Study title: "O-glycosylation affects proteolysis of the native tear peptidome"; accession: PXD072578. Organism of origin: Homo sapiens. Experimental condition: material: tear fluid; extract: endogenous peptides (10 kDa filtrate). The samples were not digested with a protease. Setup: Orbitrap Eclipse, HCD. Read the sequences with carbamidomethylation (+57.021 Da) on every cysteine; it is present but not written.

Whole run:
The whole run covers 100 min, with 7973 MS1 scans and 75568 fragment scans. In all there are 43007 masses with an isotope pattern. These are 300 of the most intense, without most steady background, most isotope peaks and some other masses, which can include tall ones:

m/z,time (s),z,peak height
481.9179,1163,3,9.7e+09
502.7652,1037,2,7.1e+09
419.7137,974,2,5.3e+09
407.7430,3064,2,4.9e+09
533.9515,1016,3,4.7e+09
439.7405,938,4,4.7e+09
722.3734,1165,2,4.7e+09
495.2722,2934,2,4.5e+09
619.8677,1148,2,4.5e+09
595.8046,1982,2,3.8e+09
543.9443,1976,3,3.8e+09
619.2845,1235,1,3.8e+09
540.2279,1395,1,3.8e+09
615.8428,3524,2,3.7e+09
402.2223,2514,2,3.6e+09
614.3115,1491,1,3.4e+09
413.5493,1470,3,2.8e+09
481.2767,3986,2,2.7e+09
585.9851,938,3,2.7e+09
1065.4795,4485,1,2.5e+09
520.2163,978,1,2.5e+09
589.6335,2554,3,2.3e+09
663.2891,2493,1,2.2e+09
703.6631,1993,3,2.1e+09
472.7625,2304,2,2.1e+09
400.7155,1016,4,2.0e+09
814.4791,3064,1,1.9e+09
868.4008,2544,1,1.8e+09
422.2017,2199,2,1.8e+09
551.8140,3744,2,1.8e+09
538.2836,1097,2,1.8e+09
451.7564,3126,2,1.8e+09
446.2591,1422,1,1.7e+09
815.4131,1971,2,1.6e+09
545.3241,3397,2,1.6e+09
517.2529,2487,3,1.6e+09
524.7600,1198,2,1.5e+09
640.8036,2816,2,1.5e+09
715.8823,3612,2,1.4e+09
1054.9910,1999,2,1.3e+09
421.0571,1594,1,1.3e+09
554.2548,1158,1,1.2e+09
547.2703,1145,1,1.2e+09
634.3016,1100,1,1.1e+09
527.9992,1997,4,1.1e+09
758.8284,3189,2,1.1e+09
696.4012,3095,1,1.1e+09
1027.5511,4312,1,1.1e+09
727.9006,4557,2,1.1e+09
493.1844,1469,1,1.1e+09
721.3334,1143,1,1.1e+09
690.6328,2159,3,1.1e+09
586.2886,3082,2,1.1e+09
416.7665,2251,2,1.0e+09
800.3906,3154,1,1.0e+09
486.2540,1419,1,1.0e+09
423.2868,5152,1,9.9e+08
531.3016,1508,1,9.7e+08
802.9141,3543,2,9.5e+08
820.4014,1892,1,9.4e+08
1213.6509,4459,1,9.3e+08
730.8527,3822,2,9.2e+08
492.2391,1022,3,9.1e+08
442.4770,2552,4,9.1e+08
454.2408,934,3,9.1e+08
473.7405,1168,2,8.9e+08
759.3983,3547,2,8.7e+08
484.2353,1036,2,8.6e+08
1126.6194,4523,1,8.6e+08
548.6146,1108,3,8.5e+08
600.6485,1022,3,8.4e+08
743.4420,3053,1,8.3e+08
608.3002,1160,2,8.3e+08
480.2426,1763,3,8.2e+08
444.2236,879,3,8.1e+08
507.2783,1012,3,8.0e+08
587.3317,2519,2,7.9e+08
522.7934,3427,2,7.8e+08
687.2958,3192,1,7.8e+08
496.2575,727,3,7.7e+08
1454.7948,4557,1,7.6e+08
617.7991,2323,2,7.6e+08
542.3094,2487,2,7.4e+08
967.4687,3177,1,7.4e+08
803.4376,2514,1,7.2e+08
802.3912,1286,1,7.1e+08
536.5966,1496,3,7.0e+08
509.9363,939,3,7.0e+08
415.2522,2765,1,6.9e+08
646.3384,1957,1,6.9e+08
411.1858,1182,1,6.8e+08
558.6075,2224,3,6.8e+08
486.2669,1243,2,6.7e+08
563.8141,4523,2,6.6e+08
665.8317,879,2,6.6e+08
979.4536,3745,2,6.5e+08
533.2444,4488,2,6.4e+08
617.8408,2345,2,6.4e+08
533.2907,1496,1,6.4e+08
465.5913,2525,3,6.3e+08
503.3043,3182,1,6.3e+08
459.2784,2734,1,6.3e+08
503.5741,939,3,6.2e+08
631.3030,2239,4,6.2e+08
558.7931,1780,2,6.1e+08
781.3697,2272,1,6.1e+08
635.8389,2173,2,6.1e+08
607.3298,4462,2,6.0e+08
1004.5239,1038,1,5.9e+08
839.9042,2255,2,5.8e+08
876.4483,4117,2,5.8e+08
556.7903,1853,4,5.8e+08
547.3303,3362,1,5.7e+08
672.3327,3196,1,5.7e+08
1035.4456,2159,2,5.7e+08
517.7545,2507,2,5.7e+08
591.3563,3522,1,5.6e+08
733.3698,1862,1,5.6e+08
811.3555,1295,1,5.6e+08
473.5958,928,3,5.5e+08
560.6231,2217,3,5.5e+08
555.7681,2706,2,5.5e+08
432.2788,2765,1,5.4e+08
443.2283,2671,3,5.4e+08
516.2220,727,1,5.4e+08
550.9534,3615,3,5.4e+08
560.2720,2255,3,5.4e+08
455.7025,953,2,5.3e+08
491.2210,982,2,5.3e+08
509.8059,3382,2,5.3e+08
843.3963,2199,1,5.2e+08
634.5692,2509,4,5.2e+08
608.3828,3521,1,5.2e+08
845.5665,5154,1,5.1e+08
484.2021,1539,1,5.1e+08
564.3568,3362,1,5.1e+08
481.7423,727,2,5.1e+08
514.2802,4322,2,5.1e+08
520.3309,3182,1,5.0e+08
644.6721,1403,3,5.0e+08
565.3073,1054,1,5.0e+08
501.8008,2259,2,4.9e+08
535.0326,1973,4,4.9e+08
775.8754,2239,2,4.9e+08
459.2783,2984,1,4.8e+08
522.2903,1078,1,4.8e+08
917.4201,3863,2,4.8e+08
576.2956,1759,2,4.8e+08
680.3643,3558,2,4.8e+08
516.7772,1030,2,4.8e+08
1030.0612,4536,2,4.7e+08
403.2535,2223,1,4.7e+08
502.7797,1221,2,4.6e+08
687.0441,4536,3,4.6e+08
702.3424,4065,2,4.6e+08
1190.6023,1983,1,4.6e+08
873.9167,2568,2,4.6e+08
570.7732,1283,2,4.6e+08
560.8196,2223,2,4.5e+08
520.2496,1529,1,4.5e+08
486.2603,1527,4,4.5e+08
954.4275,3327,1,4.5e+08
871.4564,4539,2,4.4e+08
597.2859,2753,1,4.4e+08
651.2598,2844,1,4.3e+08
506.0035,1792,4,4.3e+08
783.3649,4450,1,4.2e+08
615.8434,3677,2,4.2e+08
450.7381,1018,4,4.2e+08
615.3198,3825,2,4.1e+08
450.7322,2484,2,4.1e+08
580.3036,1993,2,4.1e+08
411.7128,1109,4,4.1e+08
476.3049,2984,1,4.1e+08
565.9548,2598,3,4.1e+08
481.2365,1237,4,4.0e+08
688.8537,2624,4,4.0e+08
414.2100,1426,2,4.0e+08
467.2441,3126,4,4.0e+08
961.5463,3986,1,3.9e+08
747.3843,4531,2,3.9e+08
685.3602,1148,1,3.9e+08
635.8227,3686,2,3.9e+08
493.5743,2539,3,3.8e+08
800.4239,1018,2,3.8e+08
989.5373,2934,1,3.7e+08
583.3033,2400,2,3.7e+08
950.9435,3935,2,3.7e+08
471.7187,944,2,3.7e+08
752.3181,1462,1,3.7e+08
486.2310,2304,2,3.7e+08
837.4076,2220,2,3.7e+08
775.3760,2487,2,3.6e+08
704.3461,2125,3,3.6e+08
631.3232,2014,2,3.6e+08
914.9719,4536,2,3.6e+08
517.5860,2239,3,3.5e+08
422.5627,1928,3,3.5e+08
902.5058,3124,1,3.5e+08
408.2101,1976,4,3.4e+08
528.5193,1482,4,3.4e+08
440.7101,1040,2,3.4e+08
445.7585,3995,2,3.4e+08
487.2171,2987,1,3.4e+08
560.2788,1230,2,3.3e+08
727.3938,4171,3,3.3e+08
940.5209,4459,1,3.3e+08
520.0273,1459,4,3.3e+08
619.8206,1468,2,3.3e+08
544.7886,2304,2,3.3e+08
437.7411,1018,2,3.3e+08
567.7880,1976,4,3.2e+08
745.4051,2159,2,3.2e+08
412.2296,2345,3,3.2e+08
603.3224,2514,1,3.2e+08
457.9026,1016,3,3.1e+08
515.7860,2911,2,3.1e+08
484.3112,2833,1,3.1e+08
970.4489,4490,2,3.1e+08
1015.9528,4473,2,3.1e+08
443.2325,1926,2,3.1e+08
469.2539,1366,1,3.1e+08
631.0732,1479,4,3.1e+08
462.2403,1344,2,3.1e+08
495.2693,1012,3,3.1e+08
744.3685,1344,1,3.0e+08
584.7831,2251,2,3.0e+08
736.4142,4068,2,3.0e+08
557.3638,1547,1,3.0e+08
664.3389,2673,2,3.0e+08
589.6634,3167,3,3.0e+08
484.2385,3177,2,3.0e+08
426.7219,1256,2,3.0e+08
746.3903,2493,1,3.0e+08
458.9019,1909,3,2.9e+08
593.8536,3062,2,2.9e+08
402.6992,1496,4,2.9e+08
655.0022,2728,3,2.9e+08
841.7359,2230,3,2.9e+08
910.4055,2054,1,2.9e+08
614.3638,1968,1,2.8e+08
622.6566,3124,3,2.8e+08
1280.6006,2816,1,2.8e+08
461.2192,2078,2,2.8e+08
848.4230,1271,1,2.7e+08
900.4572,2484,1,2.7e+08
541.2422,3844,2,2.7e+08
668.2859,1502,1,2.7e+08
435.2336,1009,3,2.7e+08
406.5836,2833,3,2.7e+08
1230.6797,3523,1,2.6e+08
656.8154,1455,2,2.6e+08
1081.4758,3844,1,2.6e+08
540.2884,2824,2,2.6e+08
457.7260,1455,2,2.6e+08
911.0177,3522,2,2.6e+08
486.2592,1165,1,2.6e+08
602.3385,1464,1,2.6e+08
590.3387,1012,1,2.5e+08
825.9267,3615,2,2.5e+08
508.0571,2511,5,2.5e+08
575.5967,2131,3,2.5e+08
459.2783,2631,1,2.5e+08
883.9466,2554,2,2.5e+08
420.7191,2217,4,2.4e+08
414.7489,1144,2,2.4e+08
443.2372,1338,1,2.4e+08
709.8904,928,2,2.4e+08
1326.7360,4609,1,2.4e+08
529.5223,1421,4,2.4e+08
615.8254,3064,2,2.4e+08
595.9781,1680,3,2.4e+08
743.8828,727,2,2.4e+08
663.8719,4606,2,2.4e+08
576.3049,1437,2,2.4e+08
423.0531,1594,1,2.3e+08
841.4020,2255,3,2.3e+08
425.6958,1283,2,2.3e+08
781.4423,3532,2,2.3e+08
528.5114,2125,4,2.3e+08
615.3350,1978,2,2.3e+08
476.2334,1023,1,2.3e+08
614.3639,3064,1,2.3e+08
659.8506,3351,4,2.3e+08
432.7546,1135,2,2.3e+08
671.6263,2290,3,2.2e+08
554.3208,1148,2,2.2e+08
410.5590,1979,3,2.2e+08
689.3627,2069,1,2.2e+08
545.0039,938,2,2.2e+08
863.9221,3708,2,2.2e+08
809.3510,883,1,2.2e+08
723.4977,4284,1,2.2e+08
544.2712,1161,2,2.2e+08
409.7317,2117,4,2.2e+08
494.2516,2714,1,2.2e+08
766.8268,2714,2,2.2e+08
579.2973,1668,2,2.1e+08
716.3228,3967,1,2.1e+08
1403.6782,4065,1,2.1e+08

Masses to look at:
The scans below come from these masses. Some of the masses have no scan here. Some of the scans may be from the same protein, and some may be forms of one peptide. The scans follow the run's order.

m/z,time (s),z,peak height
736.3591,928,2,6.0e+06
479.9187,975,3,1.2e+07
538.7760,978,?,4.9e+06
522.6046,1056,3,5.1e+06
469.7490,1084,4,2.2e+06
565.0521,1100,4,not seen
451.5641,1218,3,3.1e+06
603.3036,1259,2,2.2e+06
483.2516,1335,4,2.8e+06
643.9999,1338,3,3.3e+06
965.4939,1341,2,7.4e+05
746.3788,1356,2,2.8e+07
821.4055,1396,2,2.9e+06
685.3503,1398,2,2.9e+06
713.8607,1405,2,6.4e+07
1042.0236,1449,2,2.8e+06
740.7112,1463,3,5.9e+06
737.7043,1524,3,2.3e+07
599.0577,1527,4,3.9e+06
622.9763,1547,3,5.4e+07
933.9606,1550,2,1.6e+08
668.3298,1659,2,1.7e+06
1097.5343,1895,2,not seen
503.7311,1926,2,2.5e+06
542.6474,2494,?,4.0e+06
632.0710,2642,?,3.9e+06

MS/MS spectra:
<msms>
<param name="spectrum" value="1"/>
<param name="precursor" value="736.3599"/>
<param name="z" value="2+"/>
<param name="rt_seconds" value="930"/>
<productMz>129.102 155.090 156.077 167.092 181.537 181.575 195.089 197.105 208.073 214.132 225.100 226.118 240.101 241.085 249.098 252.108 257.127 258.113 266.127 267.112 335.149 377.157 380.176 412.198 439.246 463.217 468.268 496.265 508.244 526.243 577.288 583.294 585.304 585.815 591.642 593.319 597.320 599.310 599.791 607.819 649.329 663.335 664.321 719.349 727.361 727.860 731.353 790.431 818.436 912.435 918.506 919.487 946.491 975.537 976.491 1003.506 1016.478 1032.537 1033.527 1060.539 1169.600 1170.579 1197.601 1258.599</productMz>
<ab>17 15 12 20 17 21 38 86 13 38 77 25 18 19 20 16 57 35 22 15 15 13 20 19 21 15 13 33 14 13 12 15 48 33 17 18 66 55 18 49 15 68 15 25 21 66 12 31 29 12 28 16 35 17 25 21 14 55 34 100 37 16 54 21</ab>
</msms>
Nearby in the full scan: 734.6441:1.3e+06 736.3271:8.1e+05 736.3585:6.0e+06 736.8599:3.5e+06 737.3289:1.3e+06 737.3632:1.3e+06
Best candidate: GRPQGPPQQGGHQQ [99%]
Protein: Salivary acidic proline-rich phosphoprotein 1/2 (PRH1, P02810)
Fragment annotation:
197.105,b2-NH3
214.132,b2
257.127,y2-H2O
258.113,y2-NH3
412.198,y3
439.246,b4
496.265,b5
526.243,y5
593.319,b6
599.310,b12++
663.335,b13++
727.361,prec-H2O++
727.860,prec-NH3++
818.436,b8
918.506,a9
946.491,b9
1003.506,b10
1016.478,y10-NH3
1032.537,a11
1060.539,b11
1169.600,a12
1197.601,b12
1258.599,y12

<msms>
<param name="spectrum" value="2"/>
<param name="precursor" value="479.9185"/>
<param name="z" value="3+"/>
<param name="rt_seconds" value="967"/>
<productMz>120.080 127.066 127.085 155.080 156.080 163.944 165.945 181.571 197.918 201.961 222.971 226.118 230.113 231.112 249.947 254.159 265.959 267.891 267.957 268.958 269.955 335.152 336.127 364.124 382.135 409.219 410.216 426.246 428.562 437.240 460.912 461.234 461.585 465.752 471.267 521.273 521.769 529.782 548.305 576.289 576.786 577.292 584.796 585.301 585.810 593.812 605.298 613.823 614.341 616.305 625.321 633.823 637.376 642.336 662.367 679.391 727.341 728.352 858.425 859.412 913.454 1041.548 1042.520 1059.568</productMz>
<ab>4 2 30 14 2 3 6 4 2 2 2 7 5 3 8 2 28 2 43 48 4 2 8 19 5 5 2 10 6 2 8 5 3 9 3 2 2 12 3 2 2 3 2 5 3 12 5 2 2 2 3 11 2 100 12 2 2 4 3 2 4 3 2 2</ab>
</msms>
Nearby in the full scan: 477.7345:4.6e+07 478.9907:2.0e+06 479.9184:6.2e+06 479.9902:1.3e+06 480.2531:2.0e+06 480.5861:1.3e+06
Best candidate: GPPQQGGHPRPPRG [99%]
Protein: Salivary acidic proline-rich phosphoprotein 1/2 (PRH1, P02810)
Fragment annotation:
127.085,a2
155.080,b2
226.118,internal PQ
254.159,internal PR
409.219,y4-NH3
426.246,y4
428.562,y12+++
437.240,y8++
460.912,y13+++
465.752,y9++
521.273,y10-NH3++
529.782,y10++
585.301,y11-NH3++
593.812,y11++
633.823,y12-NH3++
642.336,y12++
662.367,y6-NH3
679.391,y6
913.454,y9-NH3
1041.548,y10-NH3

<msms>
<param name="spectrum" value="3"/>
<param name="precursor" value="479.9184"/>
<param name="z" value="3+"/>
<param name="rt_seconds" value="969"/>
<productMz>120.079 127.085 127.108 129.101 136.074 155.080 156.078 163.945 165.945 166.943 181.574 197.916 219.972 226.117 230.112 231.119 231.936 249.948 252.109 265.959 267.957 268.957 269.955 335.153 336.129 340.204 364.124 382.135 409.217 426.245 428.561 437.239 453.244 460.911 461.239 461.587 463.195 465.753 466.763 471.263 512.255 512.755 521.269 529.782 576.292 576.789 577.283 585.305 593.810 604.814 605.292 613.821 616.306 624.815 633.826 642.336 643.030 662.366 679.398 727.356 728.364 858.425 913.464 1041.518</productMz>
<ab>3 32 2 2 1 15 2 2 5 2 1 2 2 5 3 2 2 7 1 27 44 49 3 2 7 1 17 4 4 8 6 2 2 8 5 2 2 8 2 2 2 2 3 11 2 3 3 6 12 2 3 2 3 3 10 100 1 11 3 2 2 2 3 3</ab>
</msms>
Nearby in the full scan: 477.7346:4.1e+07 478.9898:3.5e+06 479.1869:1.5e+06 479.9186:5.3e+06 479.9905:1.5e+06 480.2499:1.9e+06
The same precursor as scan 2 and at about the same time. Shared peaks include scan 2's y6, y8++, y9++, y10++, y11++, y12++, y12+++ and y13+++.
Best candidate: GPPQQGGHPRPPRG [99%]
Protein: Salivary acidic proline-rich phosphoprotein 1/2 (PRH1, P02810)
Fragment annotation:
127.085,a2
155.080,b2
226.117,internal PQ
252.109,internal GGH
340.204,y6++
409.217,y4-NH3
426.245,y4
428.561,y12+++
437.239,y8++
460.911,y13+++
465.753,y9++
521.269,y10-NH3++
529.782,y10++
585.305,y11-NH3++
593.810,y11++
633.826,y12-NH3++
642.336,y12++
662.366,y6-NH3
679.398,y6
913.464,y9-NH3
1041.518,y10-NH3

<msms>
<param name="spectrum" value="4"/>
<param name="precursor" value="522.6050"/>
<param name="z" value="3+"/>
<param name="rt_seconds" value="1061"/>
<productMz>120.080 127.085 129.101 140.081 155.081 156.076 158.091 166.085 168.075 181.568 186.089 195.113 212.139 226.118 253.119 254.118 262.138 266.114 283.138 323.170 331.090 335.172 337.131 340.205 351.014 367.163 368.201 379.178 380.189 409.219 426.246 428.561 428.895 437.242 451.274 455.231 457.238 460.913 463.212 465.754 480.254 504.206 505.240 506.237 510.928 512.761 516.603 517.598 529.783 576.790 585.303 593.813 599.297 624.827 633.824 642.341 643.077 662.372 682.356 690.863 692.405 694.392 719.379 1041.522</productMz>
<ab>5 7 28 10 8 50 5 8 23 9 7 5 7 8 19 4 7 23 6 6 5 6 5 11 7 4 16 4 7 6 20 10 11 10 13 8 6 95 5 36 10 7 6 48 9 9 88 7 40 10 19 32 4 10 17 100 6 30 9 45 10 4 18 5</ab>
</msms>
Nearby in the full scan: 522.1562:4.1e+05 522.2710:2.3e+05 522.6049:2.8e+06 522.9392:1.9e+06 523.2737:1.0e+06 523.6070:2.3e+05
Against scan 2, the neutral mass is about 128.06 Da heavier. Recurring here: that scan's y4, y8++, y9++, y10++, y11++, y12++, y12+++ and y13+++. Moved by the same mass: scan 2's b2 to 283.138 (b3 here).
Best candidate: QGPPQQGGHPRPPRG [99%]
Protein: Salivary acidic proline-rich phosphoprotein 1/2 (PRH1, P02810)
Fragment annotation:
127.085,internal GP-CO
155.081,internal GP
158.091,a2
168.075,b2-H2O
186.089,b2
195.113,internal PP
226.118,internal PQ
266.114,b3-NH3
283.138,b3
323.170,internal PPQ
340.205,y6++
380.189,b4
409.219,y4-NH3
426.246,y4
428.561,y12+++
428.895,y12+++ isotope
437.242,y8++
457.238,y9-NH3++
460.913,y13+++
465.754,y9++
516.603,prec-H2O+++
529.783,y10++
585.303,y11-NH3++
593.813,y11++
633.824,y12-NH3++
642.341,y12++
662.372,y6-NH3
682.356,y13-NH3++
690.863,y13++
719.379,y14++
1041.522,y10-NH3

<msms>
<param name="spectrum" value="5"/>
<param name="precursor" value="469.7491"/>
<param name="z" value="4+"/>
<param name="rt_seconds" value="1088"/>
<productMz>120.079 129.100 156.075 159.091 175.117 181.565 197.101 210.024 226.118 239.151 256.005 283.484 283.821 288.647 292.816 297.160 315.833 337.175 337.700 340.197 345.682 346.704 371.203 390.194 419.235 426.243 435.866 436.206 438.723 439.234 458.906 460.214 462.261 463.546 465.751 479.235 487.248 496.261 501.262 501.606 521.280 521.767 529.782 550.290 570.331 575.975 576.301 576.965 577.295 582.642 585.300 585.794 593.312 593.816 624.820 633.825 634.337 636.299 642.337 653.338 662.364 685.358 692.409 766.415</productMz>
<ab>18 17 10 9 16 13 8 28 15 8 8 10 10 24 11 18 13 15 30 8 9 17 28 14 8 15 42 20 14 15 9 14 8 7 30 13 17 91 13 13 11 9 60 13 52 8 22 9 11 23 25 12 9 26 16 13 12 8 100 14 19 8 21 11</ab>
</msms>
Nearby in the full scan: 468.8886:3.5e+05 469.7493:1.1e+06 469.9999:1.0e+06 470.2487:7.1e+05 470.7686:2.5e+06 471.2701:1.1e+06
Compared with scan 4, the neutral mass is about 310.17 Da heavier. Recurring here: that scan's y4, y6++, y9++, y10++, y11++ and y12++. Moved by the same mass: scan 4's b2 to 496.261 (b5 here), b3 to 593.312 (b6 here).
Best candidate: GRPQGPPQQGGHPRPPRG [90%]
Protein: Salivary acidic proline-rich phosphoprotein 1/2 (PRH1, P02810)
Fragment annotation:
197.101,b2-NH3
226.118,internal PQ
288.647,b6-NH3++
297.160,b6++
337.175,b7-NH3++
340.197,y6++
345.682,b7++
426.243,y4
439.234,b4
465.751,y9++
479.235,b5-NH3
496.261,b5
521.767,b11-H2O++
529.782,y10++
585.300,y11-NH3++
593.312,b6
593.816,y11++
633.825,y12-NH3++
642.337,y12++
662.364,y6-NH3

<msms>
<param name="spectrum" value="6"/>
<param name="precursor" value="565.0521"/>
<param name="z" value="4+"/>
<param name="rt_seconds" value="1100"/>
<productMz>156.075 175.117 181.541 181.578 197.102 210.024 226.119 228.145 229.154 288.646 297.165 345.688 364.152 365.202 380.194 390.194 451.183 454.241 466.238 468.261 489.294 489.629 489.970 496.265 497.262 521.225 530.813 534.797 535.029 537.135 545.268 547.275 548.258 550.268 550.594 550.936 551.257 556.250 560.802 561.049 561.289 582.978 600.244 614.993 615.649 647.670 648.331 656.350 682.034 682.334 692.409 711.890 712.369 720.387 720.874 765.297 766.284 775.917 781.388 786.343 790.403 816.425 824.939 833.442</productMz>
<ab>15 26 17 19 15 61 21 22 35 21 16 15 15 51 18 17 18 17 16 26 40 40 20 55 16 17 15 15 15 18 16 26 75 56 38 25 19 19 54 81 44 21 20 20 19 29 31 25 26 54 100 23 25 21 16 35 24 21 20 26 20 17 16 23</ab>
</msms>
Compared with scan 5, the neutral mass is about 381.21 Da heavier. Shared peaks include scan 5's b5, b6++ and b7++. Moved by the same mass, divided by the ion's charge: that scan's y6++ to 530.813 (y9++ here), y9++ to 656.350 (y12++ here), y10++ to 720.387 (y13++ here).
Best candidate: GRPQGPPQQGGHPRPPRGRPQ [90%]
Protein: Salivary acidic proline-rich phosphoprotein 1/2 (PRH1, P02810)
Fragment annotation:
197.102,b2-NH3
226.119,y2-H2O
288.646,b6-NH3++
297.165,b6++
345.688,b7++
496.265,b5
530.813,y9++
560.802,prec-NH3++++
561.049,prec-NH3++++ isotope
656.350,y12++
682.034,y19+++
711.890,y13-NH3++
720.387,y13++
775.917,y14-NH3++

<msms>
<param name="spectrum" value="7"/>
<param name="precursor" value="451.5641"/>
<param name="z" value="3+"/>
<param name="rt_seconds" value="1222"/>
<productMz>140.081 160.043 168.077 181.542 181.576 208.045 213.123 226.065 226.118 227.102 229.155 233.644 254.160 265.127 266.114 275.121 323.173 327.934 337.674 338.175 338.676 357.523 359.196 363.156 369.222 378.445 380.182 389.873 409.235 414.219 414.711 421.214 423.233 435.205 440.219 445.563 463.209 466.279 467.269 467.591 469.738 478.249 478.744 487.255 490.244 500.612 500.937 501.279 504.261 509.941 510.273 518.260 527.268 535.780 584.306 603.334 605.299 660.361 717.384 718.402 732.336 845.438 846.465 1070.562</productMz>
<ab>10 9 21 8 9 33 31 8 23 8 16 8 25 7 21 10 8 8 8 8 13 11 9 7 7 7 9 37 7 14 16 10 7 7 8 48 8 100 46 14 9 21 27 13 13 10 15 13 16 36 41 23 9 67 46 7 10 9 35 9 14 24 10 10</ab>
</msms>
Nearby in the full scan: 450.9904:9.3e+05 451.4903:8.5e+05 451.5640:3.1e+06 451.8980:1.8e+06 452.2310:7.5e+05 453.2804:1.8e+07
Relative to scan 4, this peptide measures about 213.12 Da lighter. Moved by the same mass, divided by the ion's charge: that scan's y4 to 213.123 (y2 here), y6++ to 233.644 (y4++ here), y9++ to 359.196 (y7++ here), y11++ to 487.255 (y9++ here), y12++ to 535.780 (y10++ here).
Best candidate: QGPPQQGGHPRPP [99%]
Protein: Salivary acidic proline-rich phosphoprotein 1/2 (PRH1, P02810)
Fragment annotation:
168.077,b2-H2O
213.123,y2
226.118,internal PQ
233.644,y4++
254.160,internal PR
265.127,b3-H2O
266.114,b3-NH3
323.173,internal PPQ
357.523,y10+++
359.196,y7++
369.222,y3
389.873,y11+++
414.711,y8-NH3++
435.205,b9-H2O++
445.563,prec-H2O+++
466.279,y4
478.744,y9-NH3++
487.255,y9++
490.244,b5-H2O
527.268,y10-NH3++
535.780,y10++
584.306,y11++
603.334,y5
660.361,y6
717.384,y7
732.336,b8-H2O
845.438,y8
1070.562,y10

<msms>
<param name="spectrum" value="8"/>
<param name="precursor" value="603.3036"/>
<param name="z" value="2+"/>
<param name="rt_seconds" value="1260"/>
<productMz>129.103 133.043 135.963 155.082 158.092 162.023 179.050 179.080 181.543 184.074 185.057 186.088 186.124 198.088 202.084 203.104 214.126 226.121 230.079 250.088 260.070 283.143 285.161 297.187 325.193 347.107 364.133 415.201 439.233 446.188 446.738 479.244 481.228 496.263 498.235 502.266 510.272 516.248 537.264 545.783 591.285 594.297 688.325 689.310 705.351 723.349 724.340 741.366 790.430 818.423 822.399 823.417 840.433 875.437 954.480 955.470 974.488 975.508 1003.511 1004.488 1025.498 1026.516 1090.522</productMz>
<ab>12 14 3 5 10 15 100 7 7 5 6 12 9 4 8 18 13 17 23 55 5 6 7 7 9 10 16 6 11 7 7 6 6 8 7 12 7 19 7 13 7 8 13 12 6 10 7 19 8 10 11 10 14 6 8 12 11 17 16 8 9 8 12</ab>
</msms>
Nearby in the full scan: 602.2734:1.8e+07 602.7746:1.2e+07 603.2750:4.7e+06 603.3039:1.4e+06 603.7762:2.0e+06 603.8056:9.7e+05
Best candidate: GRPQGPPQGQSP [99%]
Protein: Salivary acidic proline-rich phosphoprotein 1/2 (PRH1, P02810)
Fragment annotation:
203.104,y2
214.126,b2
283.143,internal PQG
439.233,b4
479.244,b5-NH3
496.263,b5
498.235,y5-H2O
502.266,b10++
516.248,y5
537.264,b11-NH3++
545.783,b11++
594.297,prec-H2O++
790.430,a8
818.423,b8
875.437,b9
974.488,y10-H2O
975.508,a10
1003.511,b10
1090.522,b11

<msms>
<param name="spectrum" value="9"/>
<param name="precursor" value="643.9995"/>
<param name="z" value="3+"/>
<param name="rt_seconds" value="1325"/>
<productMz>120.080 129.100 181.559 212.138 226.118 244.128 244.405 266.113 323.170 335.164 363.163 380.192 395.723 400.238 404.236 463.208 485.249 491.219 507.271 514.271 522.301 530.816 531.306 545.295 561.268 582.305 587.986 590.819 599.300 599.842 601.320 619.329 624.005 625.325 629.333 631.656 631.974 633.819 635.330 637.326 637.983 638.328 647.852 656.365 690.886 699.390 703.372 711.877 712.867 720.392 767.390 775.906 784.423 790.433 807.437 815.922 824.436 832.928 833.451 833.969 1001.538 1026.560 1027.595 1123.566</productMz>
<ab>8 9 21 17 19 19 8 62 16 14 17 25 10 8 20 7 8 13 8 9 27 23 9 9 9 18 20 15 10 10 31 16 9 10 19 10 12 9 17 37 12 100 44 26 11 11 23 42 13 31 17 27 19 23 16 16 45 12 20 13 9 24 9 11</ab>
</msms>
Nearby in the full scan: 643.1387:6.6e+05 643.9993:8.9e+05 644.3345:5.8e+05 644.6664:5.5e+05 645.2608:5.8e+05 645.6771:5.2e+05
Compared with scan 6, this peptide measures about 327.20 Da lighter. Shared peaks include that scan's y9++, y12++ and y13++.
Best candidate: (-17.03)-QGPPQQGGHPRPPRGRPQ [90%]
Protein: Salivary acidic proline-rich phosphoprotein 1/2 (PRH1, P02810)
Fragment annotation:
226.118,y2-H2O
244.128,y2
266.113,b3
323.170,internal PPQ
363.163,b4
380.192,internal GPPQ
395.723,y7-NH3++
400.238,y3
404.236,y7++
491.219,b5
522.301,y9-NH3++
530.816,y9++
587.986,y16+++
590.819,y10-NH3++
619.329,y11-NH3++
638.328,prec-NH3+++
647.852,y12-NH3++
656.365,y12++
711.877,y13-NH3++
720.392,y13++
775.906,y14-NH3++
784.423,y14++
790.433,y7-NH3
824.436,y15-NH3++

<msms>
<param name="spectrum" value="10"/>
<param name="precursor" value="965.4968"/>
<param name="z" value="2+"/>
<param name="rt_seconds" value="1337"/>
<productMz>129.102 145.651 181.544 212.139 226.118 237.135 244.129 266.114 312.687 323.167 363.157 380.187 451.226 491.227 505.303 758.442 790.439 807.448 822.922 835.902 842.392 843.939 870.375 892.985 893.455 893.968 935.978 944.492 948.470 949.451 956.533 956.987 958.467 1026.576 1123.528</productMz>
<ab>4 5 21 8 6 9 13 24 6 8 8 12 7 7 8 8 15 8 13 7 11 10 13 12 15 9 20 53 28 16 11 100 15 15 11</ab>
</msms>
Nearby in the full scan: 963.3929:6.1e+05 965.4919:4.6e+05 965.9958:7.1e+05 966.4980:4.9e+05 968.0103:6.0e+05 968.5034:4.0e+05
Same neutral mass as scan 9, at another charge and at about the same time. The peaks in common include that scan's b3, b5 and y2.
Best candidate: (-17.03)-QGPPQQGGHPRPPRGRPQ [90%]
Protein: Salivary acidic proline-rich phosphoprotein 1/2 (PRH1, P02810)
Fragment annotation:
226.118,y2-H2O
244.129,y2
266.114,b3
491.227,b5
790.439,y7-NH3
807.448,y7
842.392,a9
843.939,b16++
870.375,b9
956.987,prec-NH3++
1123.528,b11

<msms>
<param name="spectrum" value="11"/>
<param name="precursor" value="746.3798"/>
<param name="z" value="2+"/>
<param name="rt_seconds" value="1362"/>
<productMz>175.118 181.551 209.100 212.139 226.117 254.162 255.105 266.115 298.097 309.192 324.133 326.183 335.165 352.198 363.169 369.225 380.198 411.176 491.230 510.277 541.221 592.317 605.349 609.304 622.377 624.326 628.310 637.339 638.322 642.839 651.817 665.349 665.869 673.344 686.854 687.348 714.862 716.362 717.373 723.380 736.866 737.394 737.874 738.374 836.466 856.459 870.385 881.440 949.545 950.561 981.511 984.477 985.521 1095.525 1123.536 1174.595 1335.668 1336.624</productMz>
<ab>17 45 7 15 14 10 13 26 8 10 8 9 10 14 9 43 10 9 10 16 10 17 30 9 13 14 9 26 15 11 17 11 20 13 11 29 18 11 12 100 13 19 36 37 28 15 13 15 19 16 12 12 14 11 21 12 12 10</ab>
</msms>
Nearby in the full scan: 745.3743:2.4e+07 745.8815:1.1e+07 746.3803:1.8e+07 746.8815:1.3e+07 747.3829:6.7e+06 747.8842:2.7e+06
Relative to scan 9, the neutral mass is about 438.23 Da lighter. The peaks in common include that scan's b3, b4 and b5.
Best candidate: (-17.03)-QGPPQQGGHPRPPR [90%]
Protein: Salivary acidic proline-rich phosphoprotein 1/2 (PRH1, P02810)
Fragment annotation:
175.118,y1
254.162,y2-H2O
266.115,b3
352.198,y3-NH3
363.169,b4
369.225,y3
491.230,b5
605.349,y5-NH3
622.377,y5
737.874,prec-NH3++
738.374,prec-NH3++ isotope
856.459,y8-NH3
870.385,b9
1123.536,b11

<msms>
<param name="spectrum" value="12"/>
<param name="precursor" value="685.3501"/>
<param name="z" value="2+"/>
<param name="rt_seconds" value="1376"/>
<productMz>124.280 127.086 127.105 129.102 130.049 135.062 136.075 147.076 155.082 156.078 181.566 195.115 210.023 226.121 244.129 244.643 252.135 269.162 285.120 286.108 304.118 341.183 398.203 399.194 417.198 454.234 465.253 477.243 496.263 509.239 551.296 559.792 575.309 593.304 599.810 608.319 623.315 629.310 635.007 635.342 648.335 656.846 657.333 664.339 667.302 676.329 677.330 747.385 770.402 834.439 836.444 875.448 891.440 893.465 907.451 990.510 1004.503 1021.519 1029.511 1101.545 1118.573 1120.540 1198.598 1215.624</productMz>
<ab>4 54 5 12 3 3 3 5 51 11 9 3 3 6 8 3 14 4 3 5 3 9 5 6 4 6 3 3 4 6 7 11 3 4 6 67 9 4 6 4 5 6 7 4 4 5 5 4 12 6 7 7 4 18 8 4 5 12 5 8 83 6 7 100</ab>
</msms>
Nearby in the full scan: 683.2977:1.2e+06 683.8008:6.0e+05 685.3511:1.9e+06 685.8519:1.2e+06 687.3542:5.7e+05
Best candidate: GPPPQGGRPQGPPQ [99%]
Protein: Salivary acidic proline-rich phosphoprotein 1/2 (PRH1, P02810)
Fragment annotation:
127.086,a2
130.049,y1-NH3
147.076,y1
155.082,b2
195.115,internal PP
226.121,y2-H2O
244.129,y2
252.135,b3
341.183,y3
398.203,y4
477.243,b5
496.263,internal PQGGR
509.239,y5-NH3
559.792,y11++
599.810,y12-NH3++
608.319,y12++
623.315,y6
648.335,y13-NH3++
656.846,y13++
747.385,b8
836.444,y8
893.465,y9
1004.503,y10-NH3
1021.519,y10
1029.511,b11
1101.545,y11-NH3
1118.573,y11
1198.598,y12-NH3
1215.624,y12

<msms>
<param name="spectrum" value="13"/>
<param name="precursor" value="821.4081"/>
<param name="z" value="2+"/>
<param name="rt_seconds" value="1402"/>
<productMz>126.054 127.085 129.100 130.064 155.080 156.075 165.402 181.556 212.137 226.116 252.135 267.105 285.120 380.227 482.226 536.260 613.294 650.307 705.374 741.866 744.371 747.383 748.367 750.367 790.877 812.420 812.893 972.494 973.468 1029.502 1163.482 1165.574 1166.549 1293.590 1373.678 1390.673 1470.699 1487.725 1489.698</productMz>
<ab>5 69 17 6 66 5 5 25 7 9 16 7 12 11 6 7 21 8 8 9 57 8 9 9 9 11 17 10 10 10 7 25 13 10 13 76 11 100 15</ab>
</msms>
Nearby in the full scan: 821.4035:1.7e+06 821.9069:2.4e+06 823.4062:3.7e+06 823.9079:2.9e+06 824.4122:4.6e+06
Relative to scan 12, this peptide measures about 272.12 Da heavier. Recurring here: scan 12's b2, b3, b8 and b11. Shifted by that mass, divided by the ion's charge: scan 12's y3 to 613.294 (y6 here), y9 to 1165.574 (y12 here), y11 to 1390.673 (y14 here), y12 to 1487.725 (y15 here), y12++ to 744.371 (y15++ here).
Best candidate: GPPPQGGRPQGPPQGQS [90%]
Protein: Salivary acidic proline-rich phosphoprotein 1/2 (PRH1, P02810)
Fragment annotation:
127.085,a2
155.080,b2
226.116,internal PQ
252.135,b3
613.294,y6
744.371,y15++
747.383,b8
812.893,prec-NH3++
972.494,b10
1029.502,b11
1165.574,y12
1373.678,y14-NH3
1390.673,y14
1470.699,y15-NH3
1487.725,y15

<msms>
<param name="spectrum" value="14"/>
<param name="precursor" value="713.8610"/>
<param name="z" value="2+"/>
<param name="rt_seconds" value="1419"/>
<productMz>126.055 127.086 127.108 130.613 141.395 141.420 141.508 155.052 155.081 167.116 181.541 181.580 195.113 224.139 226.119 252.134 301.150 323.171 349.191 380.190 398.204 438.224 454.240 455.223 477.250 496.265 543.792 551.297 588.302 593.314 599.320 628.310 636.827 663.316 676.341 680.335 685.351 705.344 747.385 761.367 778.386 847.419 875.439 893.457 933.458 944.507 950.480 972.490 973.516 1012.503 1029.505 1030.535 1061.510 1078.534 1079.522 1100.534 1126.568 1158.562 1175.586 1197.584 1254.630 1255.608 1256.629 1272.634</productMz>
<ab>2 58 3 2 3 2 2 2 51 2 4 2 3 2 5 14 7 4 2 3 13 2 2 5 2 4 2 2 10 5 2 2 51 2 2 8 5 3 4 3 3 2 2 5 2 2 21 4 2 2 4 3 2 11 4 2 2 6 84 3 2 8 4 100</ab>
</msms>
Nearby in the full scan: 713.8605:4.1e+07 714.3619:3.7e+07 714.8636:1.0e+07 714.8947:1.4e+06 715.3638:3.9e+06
Compared with scan 12, the neutral mass is about 57.02 Da heavier. Recurring here: scan 12's b2, b3, b5, b8 and b11. Moved by the same mass: that scan's y2 to 301.150 (y3 here), y3 to 398.204 (y4 here), y4 to 455.223 (y5 here), y6 to 680.335 (y7 here), y8 to 893.457 (y9 here).
Best candidate: GPPPQGGRPQGPPQG [99%]
Protein: Salivary acidic proline-rich phosphoprotein 1/2 (PRH1, P02810)
Fragment annotation:
127.086,a2
155.081,b2
167.116,internal PP-CO
195.113,internal PP
224.139,a3
226.119,internal PQ
252.134,b3
301.150,y3
323.171,internal PPQ
349.191,b4
380.190,y4-H2O
398.204,y4
455.223,y5
477.250,b5
496.265,internal PQGGR
588.302,y12++
593.314,internal PPQGGR
628.310,y13-NH3++
636.827,y13++
663.316,y7-NH3
676.341,b14++
680.335,y7
685.351,y14++
705.344,prec-NH3++
747.385,b8
893.457,y9
933.458,y10-NH3
944.507,a10
950.480,y10
972.490,b10
1012.503,b11-NH3
1029.505,b11
1061.510,y11-NH3
1078.534,y11
1126.568,b12
1158.562,y12-NH3
1175.586,y12
1255.608,y13-NH3
1272.634,y13

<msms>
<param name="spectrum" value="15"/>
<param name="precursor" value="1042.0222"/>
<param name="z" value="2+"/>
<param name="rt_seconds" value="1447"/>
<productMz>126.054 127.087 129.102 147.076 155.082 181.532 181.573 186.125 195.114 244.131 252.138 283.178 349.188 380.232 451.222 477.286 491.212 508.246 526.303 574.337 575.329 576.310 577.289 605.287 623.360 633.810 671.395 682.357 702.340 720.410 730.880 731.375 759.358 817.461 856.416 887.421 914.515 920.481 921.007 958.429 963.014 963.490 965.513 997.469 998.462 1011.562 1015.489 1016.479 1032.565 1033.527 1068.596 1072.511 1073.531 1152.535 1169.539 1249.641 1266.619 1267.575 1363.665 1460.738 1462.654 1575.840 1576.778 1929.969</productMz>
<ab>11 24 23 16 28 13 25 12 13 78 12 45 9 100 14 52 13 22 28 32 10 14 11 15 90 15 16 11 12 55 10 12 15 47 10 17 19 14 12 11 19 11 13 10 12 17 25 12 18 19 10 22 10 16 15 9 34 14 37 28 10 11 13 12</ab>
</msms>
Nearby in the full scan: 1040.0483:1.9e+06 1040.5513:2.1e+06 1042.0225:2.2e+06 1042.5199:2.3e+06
Best candidate: GPPQQGGHQQGPPPPPPGKPQ [99%]
Protein: Salivary acidic proline-rich phosphoprotein 1/2 (PRH1, P02810)
Fragment annotation:
127.087,a2
147.076,y1
155.082,b2
186.125,internal GK
195.114,internal PP
244.131,y2
252.138,b3
283.178,internal PGK
349.188,internal GPPP
380.232,internal PPGK
477.286,internal PPPGK
508.246,b5
526.303,y5
574.337,internal PPPPGK
605.287,internal PQQGGH
623.360,y6
633.810,b13++
720.410,y7
731.375,y14++
759.358,b8
817.461,y8
856.416,b18++
887.421,b9
914.515,y9
920.481,b19++
997.469,b10-H2O
998.462,b10-NH3
1011.562,y10
1015.489,b10
1033.527,prec-NH3++
1068.596,y11
1072.511,b11
1152.535,b12-NH3
1169.539,b12
1266.619,b13
1363.665,b14
1460.738,b15
1575.840,y16

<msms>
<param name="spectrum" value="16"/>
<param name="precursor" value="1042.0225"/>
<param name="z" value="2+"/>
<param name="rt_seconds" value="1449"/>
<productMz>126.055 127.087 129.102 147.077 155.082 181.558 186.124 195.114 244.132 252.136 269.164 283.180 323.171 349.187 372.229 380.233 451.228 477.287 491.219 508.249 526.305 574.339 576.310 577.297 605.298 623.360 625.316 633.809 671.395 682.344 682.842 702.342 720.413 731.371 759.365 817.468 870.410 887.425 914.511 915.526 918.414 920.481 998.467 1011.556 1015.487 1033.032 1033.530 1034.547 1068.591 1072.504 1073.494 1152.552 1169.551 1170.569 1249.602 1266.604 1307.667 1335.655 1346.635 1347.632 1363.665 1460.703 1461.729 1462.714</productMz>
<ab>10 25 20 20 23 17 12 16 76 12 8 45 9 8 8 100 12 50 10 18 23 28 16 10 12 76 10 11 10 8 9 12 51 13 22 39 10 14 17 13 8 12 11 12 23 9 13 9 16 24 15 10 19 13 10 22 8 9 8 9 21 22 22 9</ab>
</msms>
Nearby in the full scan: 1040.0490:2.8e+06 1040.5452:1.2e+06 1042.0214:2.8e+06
The same precursor as scan 15 and at about the same time. Recurring here: scan 15's y5, y6, y7, y8, y9, y10, y11 and y14++.
Best candidate: GPPQQGGHQQGPPPPPPGKPQ [99%]
Protein: Salivary acidic proline-rich phosphoprotein 1/2 (PRH1, P02810)
Fragment annotation:
127.087,a2
147.077,y1
155.082,b2
186.124,internal GK
195.114,internal PP
244.132,y2
252.136,b3
283.180,internal PGK
372.229,y3
380.233,internal PPGK
477.287,internal PPPGK
491.219,b5-NH3
508.249,b5
526.305,y5
574.339,internal PPPPGK
623.360,y6
633.809,b13++
682.344,b14++
682.842,b14++ isotope
720.413,y7
731.371,y14++
759.365,b8
817.468,y8
870.410,b9-NH3
887.425,b9
914.511,y9
920.481,b19++
998.467,b10-NH3
1011.556,y10
1015.487,b10
1033.032,prec-H2O++
1033.530,prec-NH3++
1068.591,y11
1072.504,b11
1152.552,b12-NH3
1169.551,b12
1249.602,b13-NH3
1266.604,b13
1307.667,y13-NH3
1346.635,b14-NH3
1347.632,b14-NH3 isotope
1363.665,b14
1460.703,b15

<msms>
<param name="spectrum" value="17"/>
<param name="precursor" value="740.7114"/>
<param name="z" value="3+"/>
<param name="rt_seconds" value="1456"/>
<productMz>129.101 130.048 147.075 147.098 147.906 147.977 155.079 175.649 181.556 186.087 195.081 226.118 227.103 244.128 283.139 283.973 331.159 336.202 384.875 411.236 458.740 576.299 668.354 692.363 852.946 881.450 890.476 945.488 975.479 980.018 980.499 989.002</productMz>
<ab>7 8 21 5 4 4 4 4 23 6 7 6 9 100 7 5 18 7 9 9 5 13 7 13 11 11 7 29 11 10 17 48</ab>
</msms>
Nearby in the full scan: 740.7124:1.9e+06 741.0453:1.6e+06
Best candidate: KPQGPPPQGGRPQGPPQGQSPQ [90%]
Protein: Salivary acidic proline-rich phosphoprotein 1/2 (PRH1, P02810)
Fragment annotation:
130.048,y1-NH3
147.075,y1
155.079,internal GP
186.087,internal QG
226.118,y2-H2O
227.103,y2-NH3
244.128,y2
283.139,internal PQG
331.159,y3
336.202,b3-H2O
411.236,b4
852.946,b17++
881.450,b18++
945.488,b19++
980.499,b20-NH3++
989.002,b20++

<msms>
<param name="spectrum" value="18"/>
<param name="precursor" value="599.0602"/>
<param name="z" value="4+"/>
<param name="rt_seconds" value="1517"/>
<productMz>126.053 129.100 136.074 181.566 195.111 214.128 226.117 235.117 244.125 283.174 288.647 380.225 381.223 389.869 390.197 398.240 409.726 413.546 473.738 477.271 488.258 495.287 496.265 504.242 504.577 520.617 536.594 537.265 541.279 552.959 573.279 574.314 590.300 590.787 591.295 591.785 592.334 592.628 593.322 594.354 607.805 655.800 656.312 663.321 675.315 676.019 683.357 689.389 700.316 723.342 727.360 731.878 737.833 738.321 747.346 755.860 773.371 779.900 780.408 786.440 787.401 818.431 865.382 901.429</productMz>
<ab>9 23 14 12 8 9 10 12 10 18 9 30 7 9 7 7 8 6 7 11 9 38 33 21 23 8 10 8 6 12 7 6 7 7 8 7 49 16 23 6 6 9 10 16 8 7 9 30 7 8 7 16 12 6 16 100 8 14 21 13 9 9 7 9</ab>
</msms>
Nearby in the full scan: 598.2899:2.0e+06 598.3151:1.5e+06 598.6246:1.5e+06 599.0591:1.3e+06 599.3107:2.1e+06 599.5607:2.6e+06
Compared with scan 1, the neutral mass is about 921.51 Da heavier. Shared peaks include scan 1's b2, b5, b6, b8 and b13++.
Best candidate: GRPQGPPQQGGHQQGPPPPPPGKP [99%]
Protein: Salivary acidic proline-rich phosphoprotein 1/2 (PRH1, P02810)
Fragment annotation:
195.111,internal PP
214.128,b2
226.117,internal PQ
283.174,y3-H2O
288.647,b6-NH3++
380.225,y4-H2O
398.240,y4
473.738,b9++
495.287,y5
496.265,b5
504.242,b15+++
504.577,b15+++ isotope
536.594,b16+++
590.300,b12-H2O++
590.787,b12-NH3++
592.334,y6
593.322,b6
663.321,b13++
689.389,y7
727.360,b14++
747.346,b15-NH3++
755.860,b15++
779.900,y16-NH3++
780.408,y16-NH3++ isotope
786.440,y8
818.431,b8
901.429,b18++

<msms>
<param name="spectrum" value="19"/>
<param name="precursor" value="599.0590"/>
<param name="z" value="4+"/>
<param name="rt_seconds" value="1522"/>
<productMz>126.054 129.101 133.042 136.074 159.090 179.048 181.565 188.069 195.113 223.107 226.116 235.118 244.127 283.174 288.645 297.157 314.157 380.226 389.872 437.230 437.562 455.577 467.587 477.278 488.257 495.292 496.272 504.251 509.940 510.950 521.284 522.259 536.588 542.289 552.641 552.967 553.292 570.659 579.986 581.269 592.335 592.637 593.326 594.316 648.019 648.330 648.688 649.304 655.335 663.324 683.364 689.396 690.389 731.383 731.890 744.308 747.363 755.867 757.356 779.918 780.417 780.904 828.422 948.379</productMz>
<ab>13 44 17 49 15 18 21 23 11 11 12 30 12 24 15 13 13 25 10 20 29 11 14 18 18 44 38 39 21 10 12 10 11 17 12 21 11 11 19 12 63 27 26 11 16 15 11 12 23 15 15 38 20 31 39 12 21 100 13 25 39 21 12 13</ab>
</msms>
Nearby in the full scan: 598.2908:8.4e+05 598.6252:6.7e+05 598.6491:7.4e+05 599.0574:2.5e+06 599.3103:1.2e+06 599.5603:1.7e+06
Same precursor as scan 18 and at about the same time. Shared peaks include scan 18's b6, b13++, b15++, b15+++, b16+++, y5, y6 and y7.
Best candidate: GRPQGPPQQGGHQQGPPPPPPGKP [90%]
Protein: Salivary acidic proline-rich phosphoprotein 1/2 (PRH1, P02810)
Fragment annotation:
283.174,y3-H2O
288.645,b6-NH3++
297.157,b6++
380.226,y4-H2O
477.278,internal PPPGK
495.292,y5
496.272,b5
504.251,b15+++
522.259,b11-NH3++
536.588,b16+++
592.335,y6
593.326,b6
663.324,b13++
689.396,y7
747.363,b15-NH3++
755.867,b15++

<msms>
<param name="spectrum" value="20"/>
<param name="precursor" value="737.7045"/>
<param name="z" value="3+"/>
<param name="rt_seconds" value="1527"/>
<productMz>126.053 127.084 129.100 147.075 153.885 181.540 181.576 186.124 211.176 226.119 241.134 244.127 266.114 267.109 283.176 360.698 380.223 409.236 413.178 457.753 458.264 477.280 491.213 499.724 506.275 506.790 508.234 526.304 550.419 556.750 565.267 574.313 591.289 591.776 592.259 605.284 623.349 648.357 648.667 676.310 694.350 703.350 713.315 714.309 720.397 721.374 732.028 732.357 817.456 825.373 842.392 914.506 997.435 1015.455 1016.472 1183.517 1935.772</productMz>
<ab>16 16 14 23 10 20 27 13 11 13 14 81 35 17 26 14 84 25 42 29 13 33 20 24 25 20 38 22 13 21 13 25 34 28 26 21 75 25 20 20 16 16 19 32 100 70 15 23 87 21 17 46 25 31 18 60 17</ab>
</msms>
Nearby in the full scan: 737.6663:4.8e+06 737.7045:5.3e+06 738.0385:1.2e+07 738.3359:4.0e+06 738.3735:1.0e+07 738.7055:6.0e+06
Against scan 16, this peptide measures about 128.06 Da heavier. The peaks in common include scan 16's y1, y2, y5, y6, y7, y8 and y9.
Best candidate: QGPPQQGGHQQGPPPPPPGKPQ [90%]
Protein: Salivary acidic proline-rich phosphoprotein 1/2 (PRH1, P02810)
Fragment annotation:
147.075,y1
186.124,internal GK
244.127,y2
266.114,b3-NH3
283.176,internal PGK
360.698,y7++
380.223,internal PPGK
409.236,y8++
457.753,y9++
477.280,internal PPPGK
491.213,b5-NH3
499.724,b10-NH3++
506.275,y10++
508.234,b10++
526.304,y5
565.267,internal PPQQGG
591.776,b12-H2O++
592.259,b12-NH3++
623.349,y6
676.310,b7-NH3
720.397,y7
732.028,prec-NH3+++
732.357,prec-NH3+++ isotope
817.456,y8
914.506,y9
997.435,b10-H2O
1015.455,b10
1183.517,b12-NH3

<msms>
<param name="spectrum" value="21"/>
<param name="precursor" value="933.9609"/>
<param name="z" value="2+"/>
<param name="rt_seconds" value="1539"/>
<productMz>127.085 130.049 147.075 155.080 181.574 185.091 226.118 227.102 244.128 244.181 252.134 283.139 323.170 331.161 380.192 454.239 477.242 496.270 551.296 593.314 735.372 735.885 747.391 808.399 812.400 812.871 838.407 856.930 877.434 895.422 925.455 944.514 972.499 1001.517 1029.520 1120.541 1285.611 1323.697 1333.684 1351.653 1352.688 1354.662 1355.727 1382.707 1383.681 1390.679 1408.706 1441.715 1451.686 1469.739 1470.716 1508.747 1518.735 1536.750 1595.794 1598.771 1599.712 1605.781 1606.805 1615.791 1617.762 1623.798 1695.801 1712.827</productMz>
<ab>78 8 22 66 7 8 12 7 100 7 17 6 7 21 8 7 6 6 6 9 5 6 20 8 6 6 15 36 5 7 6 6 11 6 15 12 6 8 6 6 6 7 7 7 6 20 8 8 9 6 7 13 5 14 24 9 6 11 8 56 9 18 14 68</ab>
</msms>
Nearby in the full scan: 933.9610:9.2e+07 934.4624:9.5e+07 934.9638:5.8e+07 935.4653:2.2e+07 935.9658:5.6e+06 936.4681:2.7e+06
Against scan 13, the neutral mass is about 225.11 Da heavier. Shared peaks include that scan's b2, b3, b8, b10 and b11. Shifted by that mass, divided by the ion's charge: scan 13's y6 to 838.407 (y8 here), y12 to 1390.679 (y14 here), y14 to 1615.791 (y16 here), y15 to 1712.827 (y17 here), y15++ to 856.930 (y17++ here).
Best candidate: GPPPQGGRPQGPPQGQSPQ [99%]
Protein: Salivary acidic proline-rich phosphoprotein 1/2 (PRH1, P02810)
Fragment annotation:
127.085,a2
130.049,y1-NH3
147.075,y1
155.080,b2
185.091,internal SP
226.118,y2-H2O
227.102,y2-NH3
244.128,y2
252.134,b3
283.139,internal PQG
323.170,internal PPQ
331.161,y3
380.192,internal PPQG
477.242,b5
593.314,internal PPQGGR
747.391,b8
808.399,y16++
812.400,b17++
838.407,y8
856.930,y17++
895.422,y9
925.455,prec-NH3++
972.499,b10
1029.520,b11
1120.541,y11
1390.679,y14
1408.706,b15
1518.735,y15
1536.750,b16
1595.794,a17
1598.771,y16-NH3
1605.781,b17-H2O
1615.791,y16
1623.798,b17
1695.801,y17-NH3
1712.827,y17

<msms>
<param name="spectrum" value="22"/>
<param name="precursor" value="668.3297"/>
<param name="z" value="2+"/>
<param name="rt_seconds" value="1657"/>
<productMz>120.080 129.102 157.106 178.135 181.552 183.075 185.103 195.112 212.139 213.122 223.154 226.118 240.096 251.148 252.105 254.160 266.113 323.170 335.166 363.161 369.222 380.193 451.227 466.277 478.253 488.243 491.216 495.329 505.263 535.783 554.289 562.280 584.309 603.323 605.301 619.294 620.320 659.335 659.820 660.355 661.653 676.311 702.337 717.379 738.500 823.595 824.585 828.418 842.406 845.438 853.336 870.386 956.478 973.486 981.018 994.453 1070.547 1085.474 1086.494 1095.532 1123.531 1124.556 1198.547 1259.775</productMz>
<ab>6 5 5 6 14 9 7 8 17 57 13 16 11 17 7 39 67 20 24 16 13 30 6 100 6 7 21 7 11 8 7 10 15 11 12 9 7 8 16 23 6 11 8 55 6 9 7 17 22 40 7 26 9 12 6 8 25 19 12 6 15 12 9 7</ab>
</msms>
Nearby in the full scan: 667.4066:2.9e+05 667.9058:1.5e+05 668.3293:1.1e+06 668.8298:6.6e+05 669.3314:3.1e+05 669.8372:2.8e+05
Compared with scan 7, this peptide measures about 17.03 Da lighter. Shared peaks include that scan's y3, y4, y6, y7, y8, y10, y10++ and y11++.
Best candidate: (-17.03)-QGPPQQGGHPRPP [99%]
Protein: Salivary acidic proline-rich phosphoprotein 1/2 (PRH1, P02810)
Fragment annotation:
195.112,y2-H2O
213.122,y2
226.118,internal PQ
254.160,internal PR
266.113,b3
323.170,internal PPQ
363.161,b4
369.222,y3
380.193,internal GPPQ
451.227,internal PPQQ
466.277,y4
491.216,b5
535.783,y10++
562.280,b11++
584.309,y11++
619.294,b6
659.335,prec-H2O++
659.820,prec-NH3++
660.355,y6
676.311,b7
717.379,y7
828.418,y8-NH3
845.438,y8
870.386,b9
956.478,y9-NH3
973.486,y9
1070.547,y10
1123.531,b11

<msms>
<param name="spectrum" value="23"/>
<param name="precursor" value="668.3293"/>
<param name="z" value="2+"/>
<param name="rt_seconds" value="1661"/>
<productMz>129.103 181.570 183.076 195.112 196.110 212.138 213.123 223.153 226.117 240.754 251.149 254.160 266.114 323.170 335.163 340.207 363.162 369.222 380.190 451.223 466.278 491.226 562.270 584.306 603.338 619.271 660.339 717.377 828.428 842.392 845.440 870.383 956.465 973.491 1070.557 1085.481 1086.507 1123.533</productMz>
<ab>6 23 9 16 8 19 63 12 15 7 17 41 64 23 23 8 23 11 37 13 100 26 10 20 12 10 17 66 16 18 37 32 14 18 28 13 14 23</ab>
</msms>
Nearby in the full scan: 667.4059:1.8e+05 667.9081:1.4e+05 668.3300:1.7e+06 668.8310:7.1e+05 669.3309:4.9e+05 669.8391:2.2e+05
The same precursor as scan 22 and at about the same time. Recurring here: scan 22's y2, y3, y4, y7, y8, y9, y10 and y11++.
Best candidate: (-17.03)-QGPPQQGGHPRPP [99%]
Protein: Salivary acidic proline-rich phosphoprotein 1/2 (PRH1, P02810)
Fragment annotation:
195.112,y2-H2O
213.123,y2
226.117,internal PQ
254.160,internal PR
266.114,b3
323.170,internal PPQ
363.162,b4
369.222,y3
380.190,internal GPPQ
466.278,y4
491.226,b5
562.270,b11++
584.306,y11++
603.338,y5
619.271,b6
717.377,y7
842.392,a9
845.440,y8
870.383,b9
956.465,y9-NH3
973.491,y9
1070.557,y10
1123.533,b11

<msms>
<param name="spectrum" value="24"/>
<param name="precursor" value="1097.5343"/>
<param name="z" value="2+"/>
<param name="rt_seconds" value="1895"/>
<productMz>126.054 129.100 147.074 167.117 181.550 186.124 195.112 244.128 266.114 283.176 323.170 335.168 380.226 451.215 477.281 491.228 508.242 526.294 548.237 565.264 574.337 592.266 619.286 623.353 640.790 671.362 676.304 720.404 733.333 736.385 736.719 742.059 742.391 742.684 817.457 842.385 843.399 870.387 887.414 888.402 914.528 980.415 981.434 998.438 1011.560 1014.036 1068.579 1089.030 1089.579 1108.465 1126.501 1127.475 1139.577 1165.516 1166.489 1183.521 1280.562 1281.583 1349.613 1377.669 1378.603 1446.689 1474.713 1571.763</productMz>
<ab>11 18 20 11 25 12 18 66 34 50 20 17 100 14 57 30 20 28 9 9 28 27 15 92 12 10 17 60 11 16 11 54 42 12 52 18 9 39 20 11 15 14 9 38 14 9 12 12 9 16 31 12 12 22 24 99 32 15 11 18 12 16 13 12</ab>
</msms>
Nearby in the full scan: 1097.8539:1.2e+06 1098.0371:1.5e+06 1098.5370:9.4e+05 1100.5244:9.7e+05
Relative to scan 20, this peptide measures about 17.04 Da lighter. Recurring here: that scan's y1, y2, y5, y6, y7 and y8. Moved by the same mass: scan 20's b10 to 998.438.
Best candidate: (-17.03)-QGPPQQGGHQQGPPPPPPGKPQ [99%]
Protein: Salivary acidic proline-rich phosphoprotein 1/2 (PRH1, P02810)
Fragment annotation:
147.074,y1
167.117,internal PP-CO
186.124,internal GK
195.112,internal PP
244.128,y2
266.114,b3
283.176,internal PGK
323.170,internal PPQ
380.226,internal PPGK
477.281,internal PPPGK
491.228,b5
526.294,y5
574.337,internal PPPPGK
592.266,b12++
619.286,b6
623.353,y6
640.790,b13++
676.304,b7
720.404,y7
733.333,b8
817.457,y8
842.385,a9
870.387,b9
980.415,b10-H2O
981.434,b10-NH3
998.438,b10
1011.560,y10
1068.579,y11
1089.030,prec-NH3++
1126.501,b11
1165.516,b12-H2O
1166.489,b12-NH3
1183.521,b12
1280.562,b13
1571.763,b16

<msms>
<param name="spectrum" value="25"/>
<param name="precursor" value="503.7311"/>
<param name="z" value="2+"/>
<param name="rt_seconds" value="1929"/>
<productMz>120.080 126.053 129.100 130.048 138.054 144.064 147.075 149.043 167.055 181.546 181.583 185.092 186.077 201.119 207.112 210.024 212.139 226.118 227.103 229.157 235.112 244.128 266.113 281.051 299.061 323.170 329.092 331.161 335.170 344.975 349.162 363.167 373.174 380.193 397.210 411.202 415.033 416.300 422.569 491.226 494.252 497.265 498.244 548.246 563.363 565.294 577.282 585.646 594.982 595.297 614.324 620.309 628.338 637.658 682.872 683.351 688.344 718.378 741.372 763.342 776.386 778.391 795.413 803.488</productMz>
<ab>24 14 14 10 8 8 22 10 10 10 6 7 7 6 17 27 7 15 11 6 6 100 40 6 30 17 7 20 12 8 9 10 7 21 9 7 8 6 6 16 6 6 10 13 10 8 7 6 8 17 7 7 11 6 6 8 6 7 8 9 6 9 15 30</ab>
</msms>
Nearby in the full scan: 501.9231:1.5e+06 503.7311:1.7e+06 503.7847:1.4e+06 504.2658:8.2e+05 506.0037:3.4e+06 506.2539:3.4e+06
Relative to scan 21, this peptide measures about 860.46 Da lighter. Recurring here: scan 21's y1, y2 and y3. Shifted by that mass: that scan's b15 to 548.246 (b6 here), b17 to 763.342 (b8 here).
Best candidate: (-17.03)-QGPPQGQSPQ [99%]
Protein: Salivary acidic proline-rich phosphoprotein 1/2 (PRH1, P02810)
Fragment annotation:
130.048,y1-NH3
147.075,y1
226.118,y2-H2O
227.103,y2-NH3
244.128,y2
266.113,b3
323.170,internal PPQ
331.161,y3
335.170,a4
363.167,b4
380.193,internal GPPQ
491.226,b5
548.246,b6
763.342,b8

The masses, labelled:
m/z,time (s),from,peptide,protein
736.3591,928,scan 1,GRPQGPPQQGGHQQ,PRH1
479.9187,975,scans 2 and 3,GPPQQGGHPRPPRG,PRH1
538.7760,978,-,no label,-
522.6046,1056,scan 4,QGPPQQGGHPRPPRG,PRH1
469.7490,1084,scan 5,GRPQGPPQQGGHPRPPRG,PRH1
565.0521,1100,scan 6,GRPQGPPQQGGHPRPPRGRPQ,PRH1
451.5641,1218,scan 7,QGPPQQGGHPRPP,PRH1
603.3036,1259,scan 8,GRPQGPPQGQSP,PRH1
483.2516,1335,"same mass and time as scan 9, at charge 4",(-17.03)-QGPPQQGGHPRPPRGRPQ,PRH1
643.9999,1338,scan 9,(-17.03)-QGPPQQGGHPRPPRGRPQ,PRH1
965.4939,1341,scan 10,(-17.03)-QGPPQQGGHPRPPRGRPQ,PRH1
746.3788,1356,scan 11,(-17.03)-QGPPQQGGHPRPPR,PRH1
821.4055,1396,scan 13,GPPPQGGRPQGPPQGQS,PRH1
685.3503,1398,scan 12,GPPPQGGRPQGPPQ,PRH1
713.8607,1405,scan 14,GPPPQGGRPQGPPQG,PRH1
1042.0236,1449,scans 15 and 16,GPPQQGGHQQGPPPPPPGKPQ,PRH1
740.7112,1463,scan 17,KPQGPPPQGGRPQGPPQGQSPQ,PRH1
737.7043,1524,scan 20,QGPPQQGGHQQGPPPPPPGKPQ,PRH1
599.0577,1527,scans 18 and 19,GRPQGPPQQGGHQQGPPPPPPGKP,PRH1
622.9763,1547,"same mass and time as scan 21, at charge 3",GPPPQGGRPQGPPQGQSPQ,PRH1
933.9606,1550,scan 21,GPPPQGGRPQGPPQGQSPQ,PRH1
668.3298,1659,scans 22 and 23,(-17.03)-QGPPQQGGHPRPP,PRH1
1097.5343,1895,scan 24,(-17.03)-QGPPQQGGHQQGPPPPPPGKPQ,PRH1
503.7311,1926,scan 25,(-17.03)-QGPPQGQSPQ,PRH1
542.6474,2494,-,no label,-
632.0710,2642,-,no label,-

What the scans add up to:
- Scans 1, 2, 3, 4, 5, 6, 7, 8, 9, 10, 11, 12, 13, 14, 15, 16, 17, 18, 19, 20, 21, 22, 23, 24 and 25: 18 peptides of Salivary acidic proline-rich phosphoprotein 1/2 (PRH1, P02810). These scans cover residues 106-166 of its 166 residues.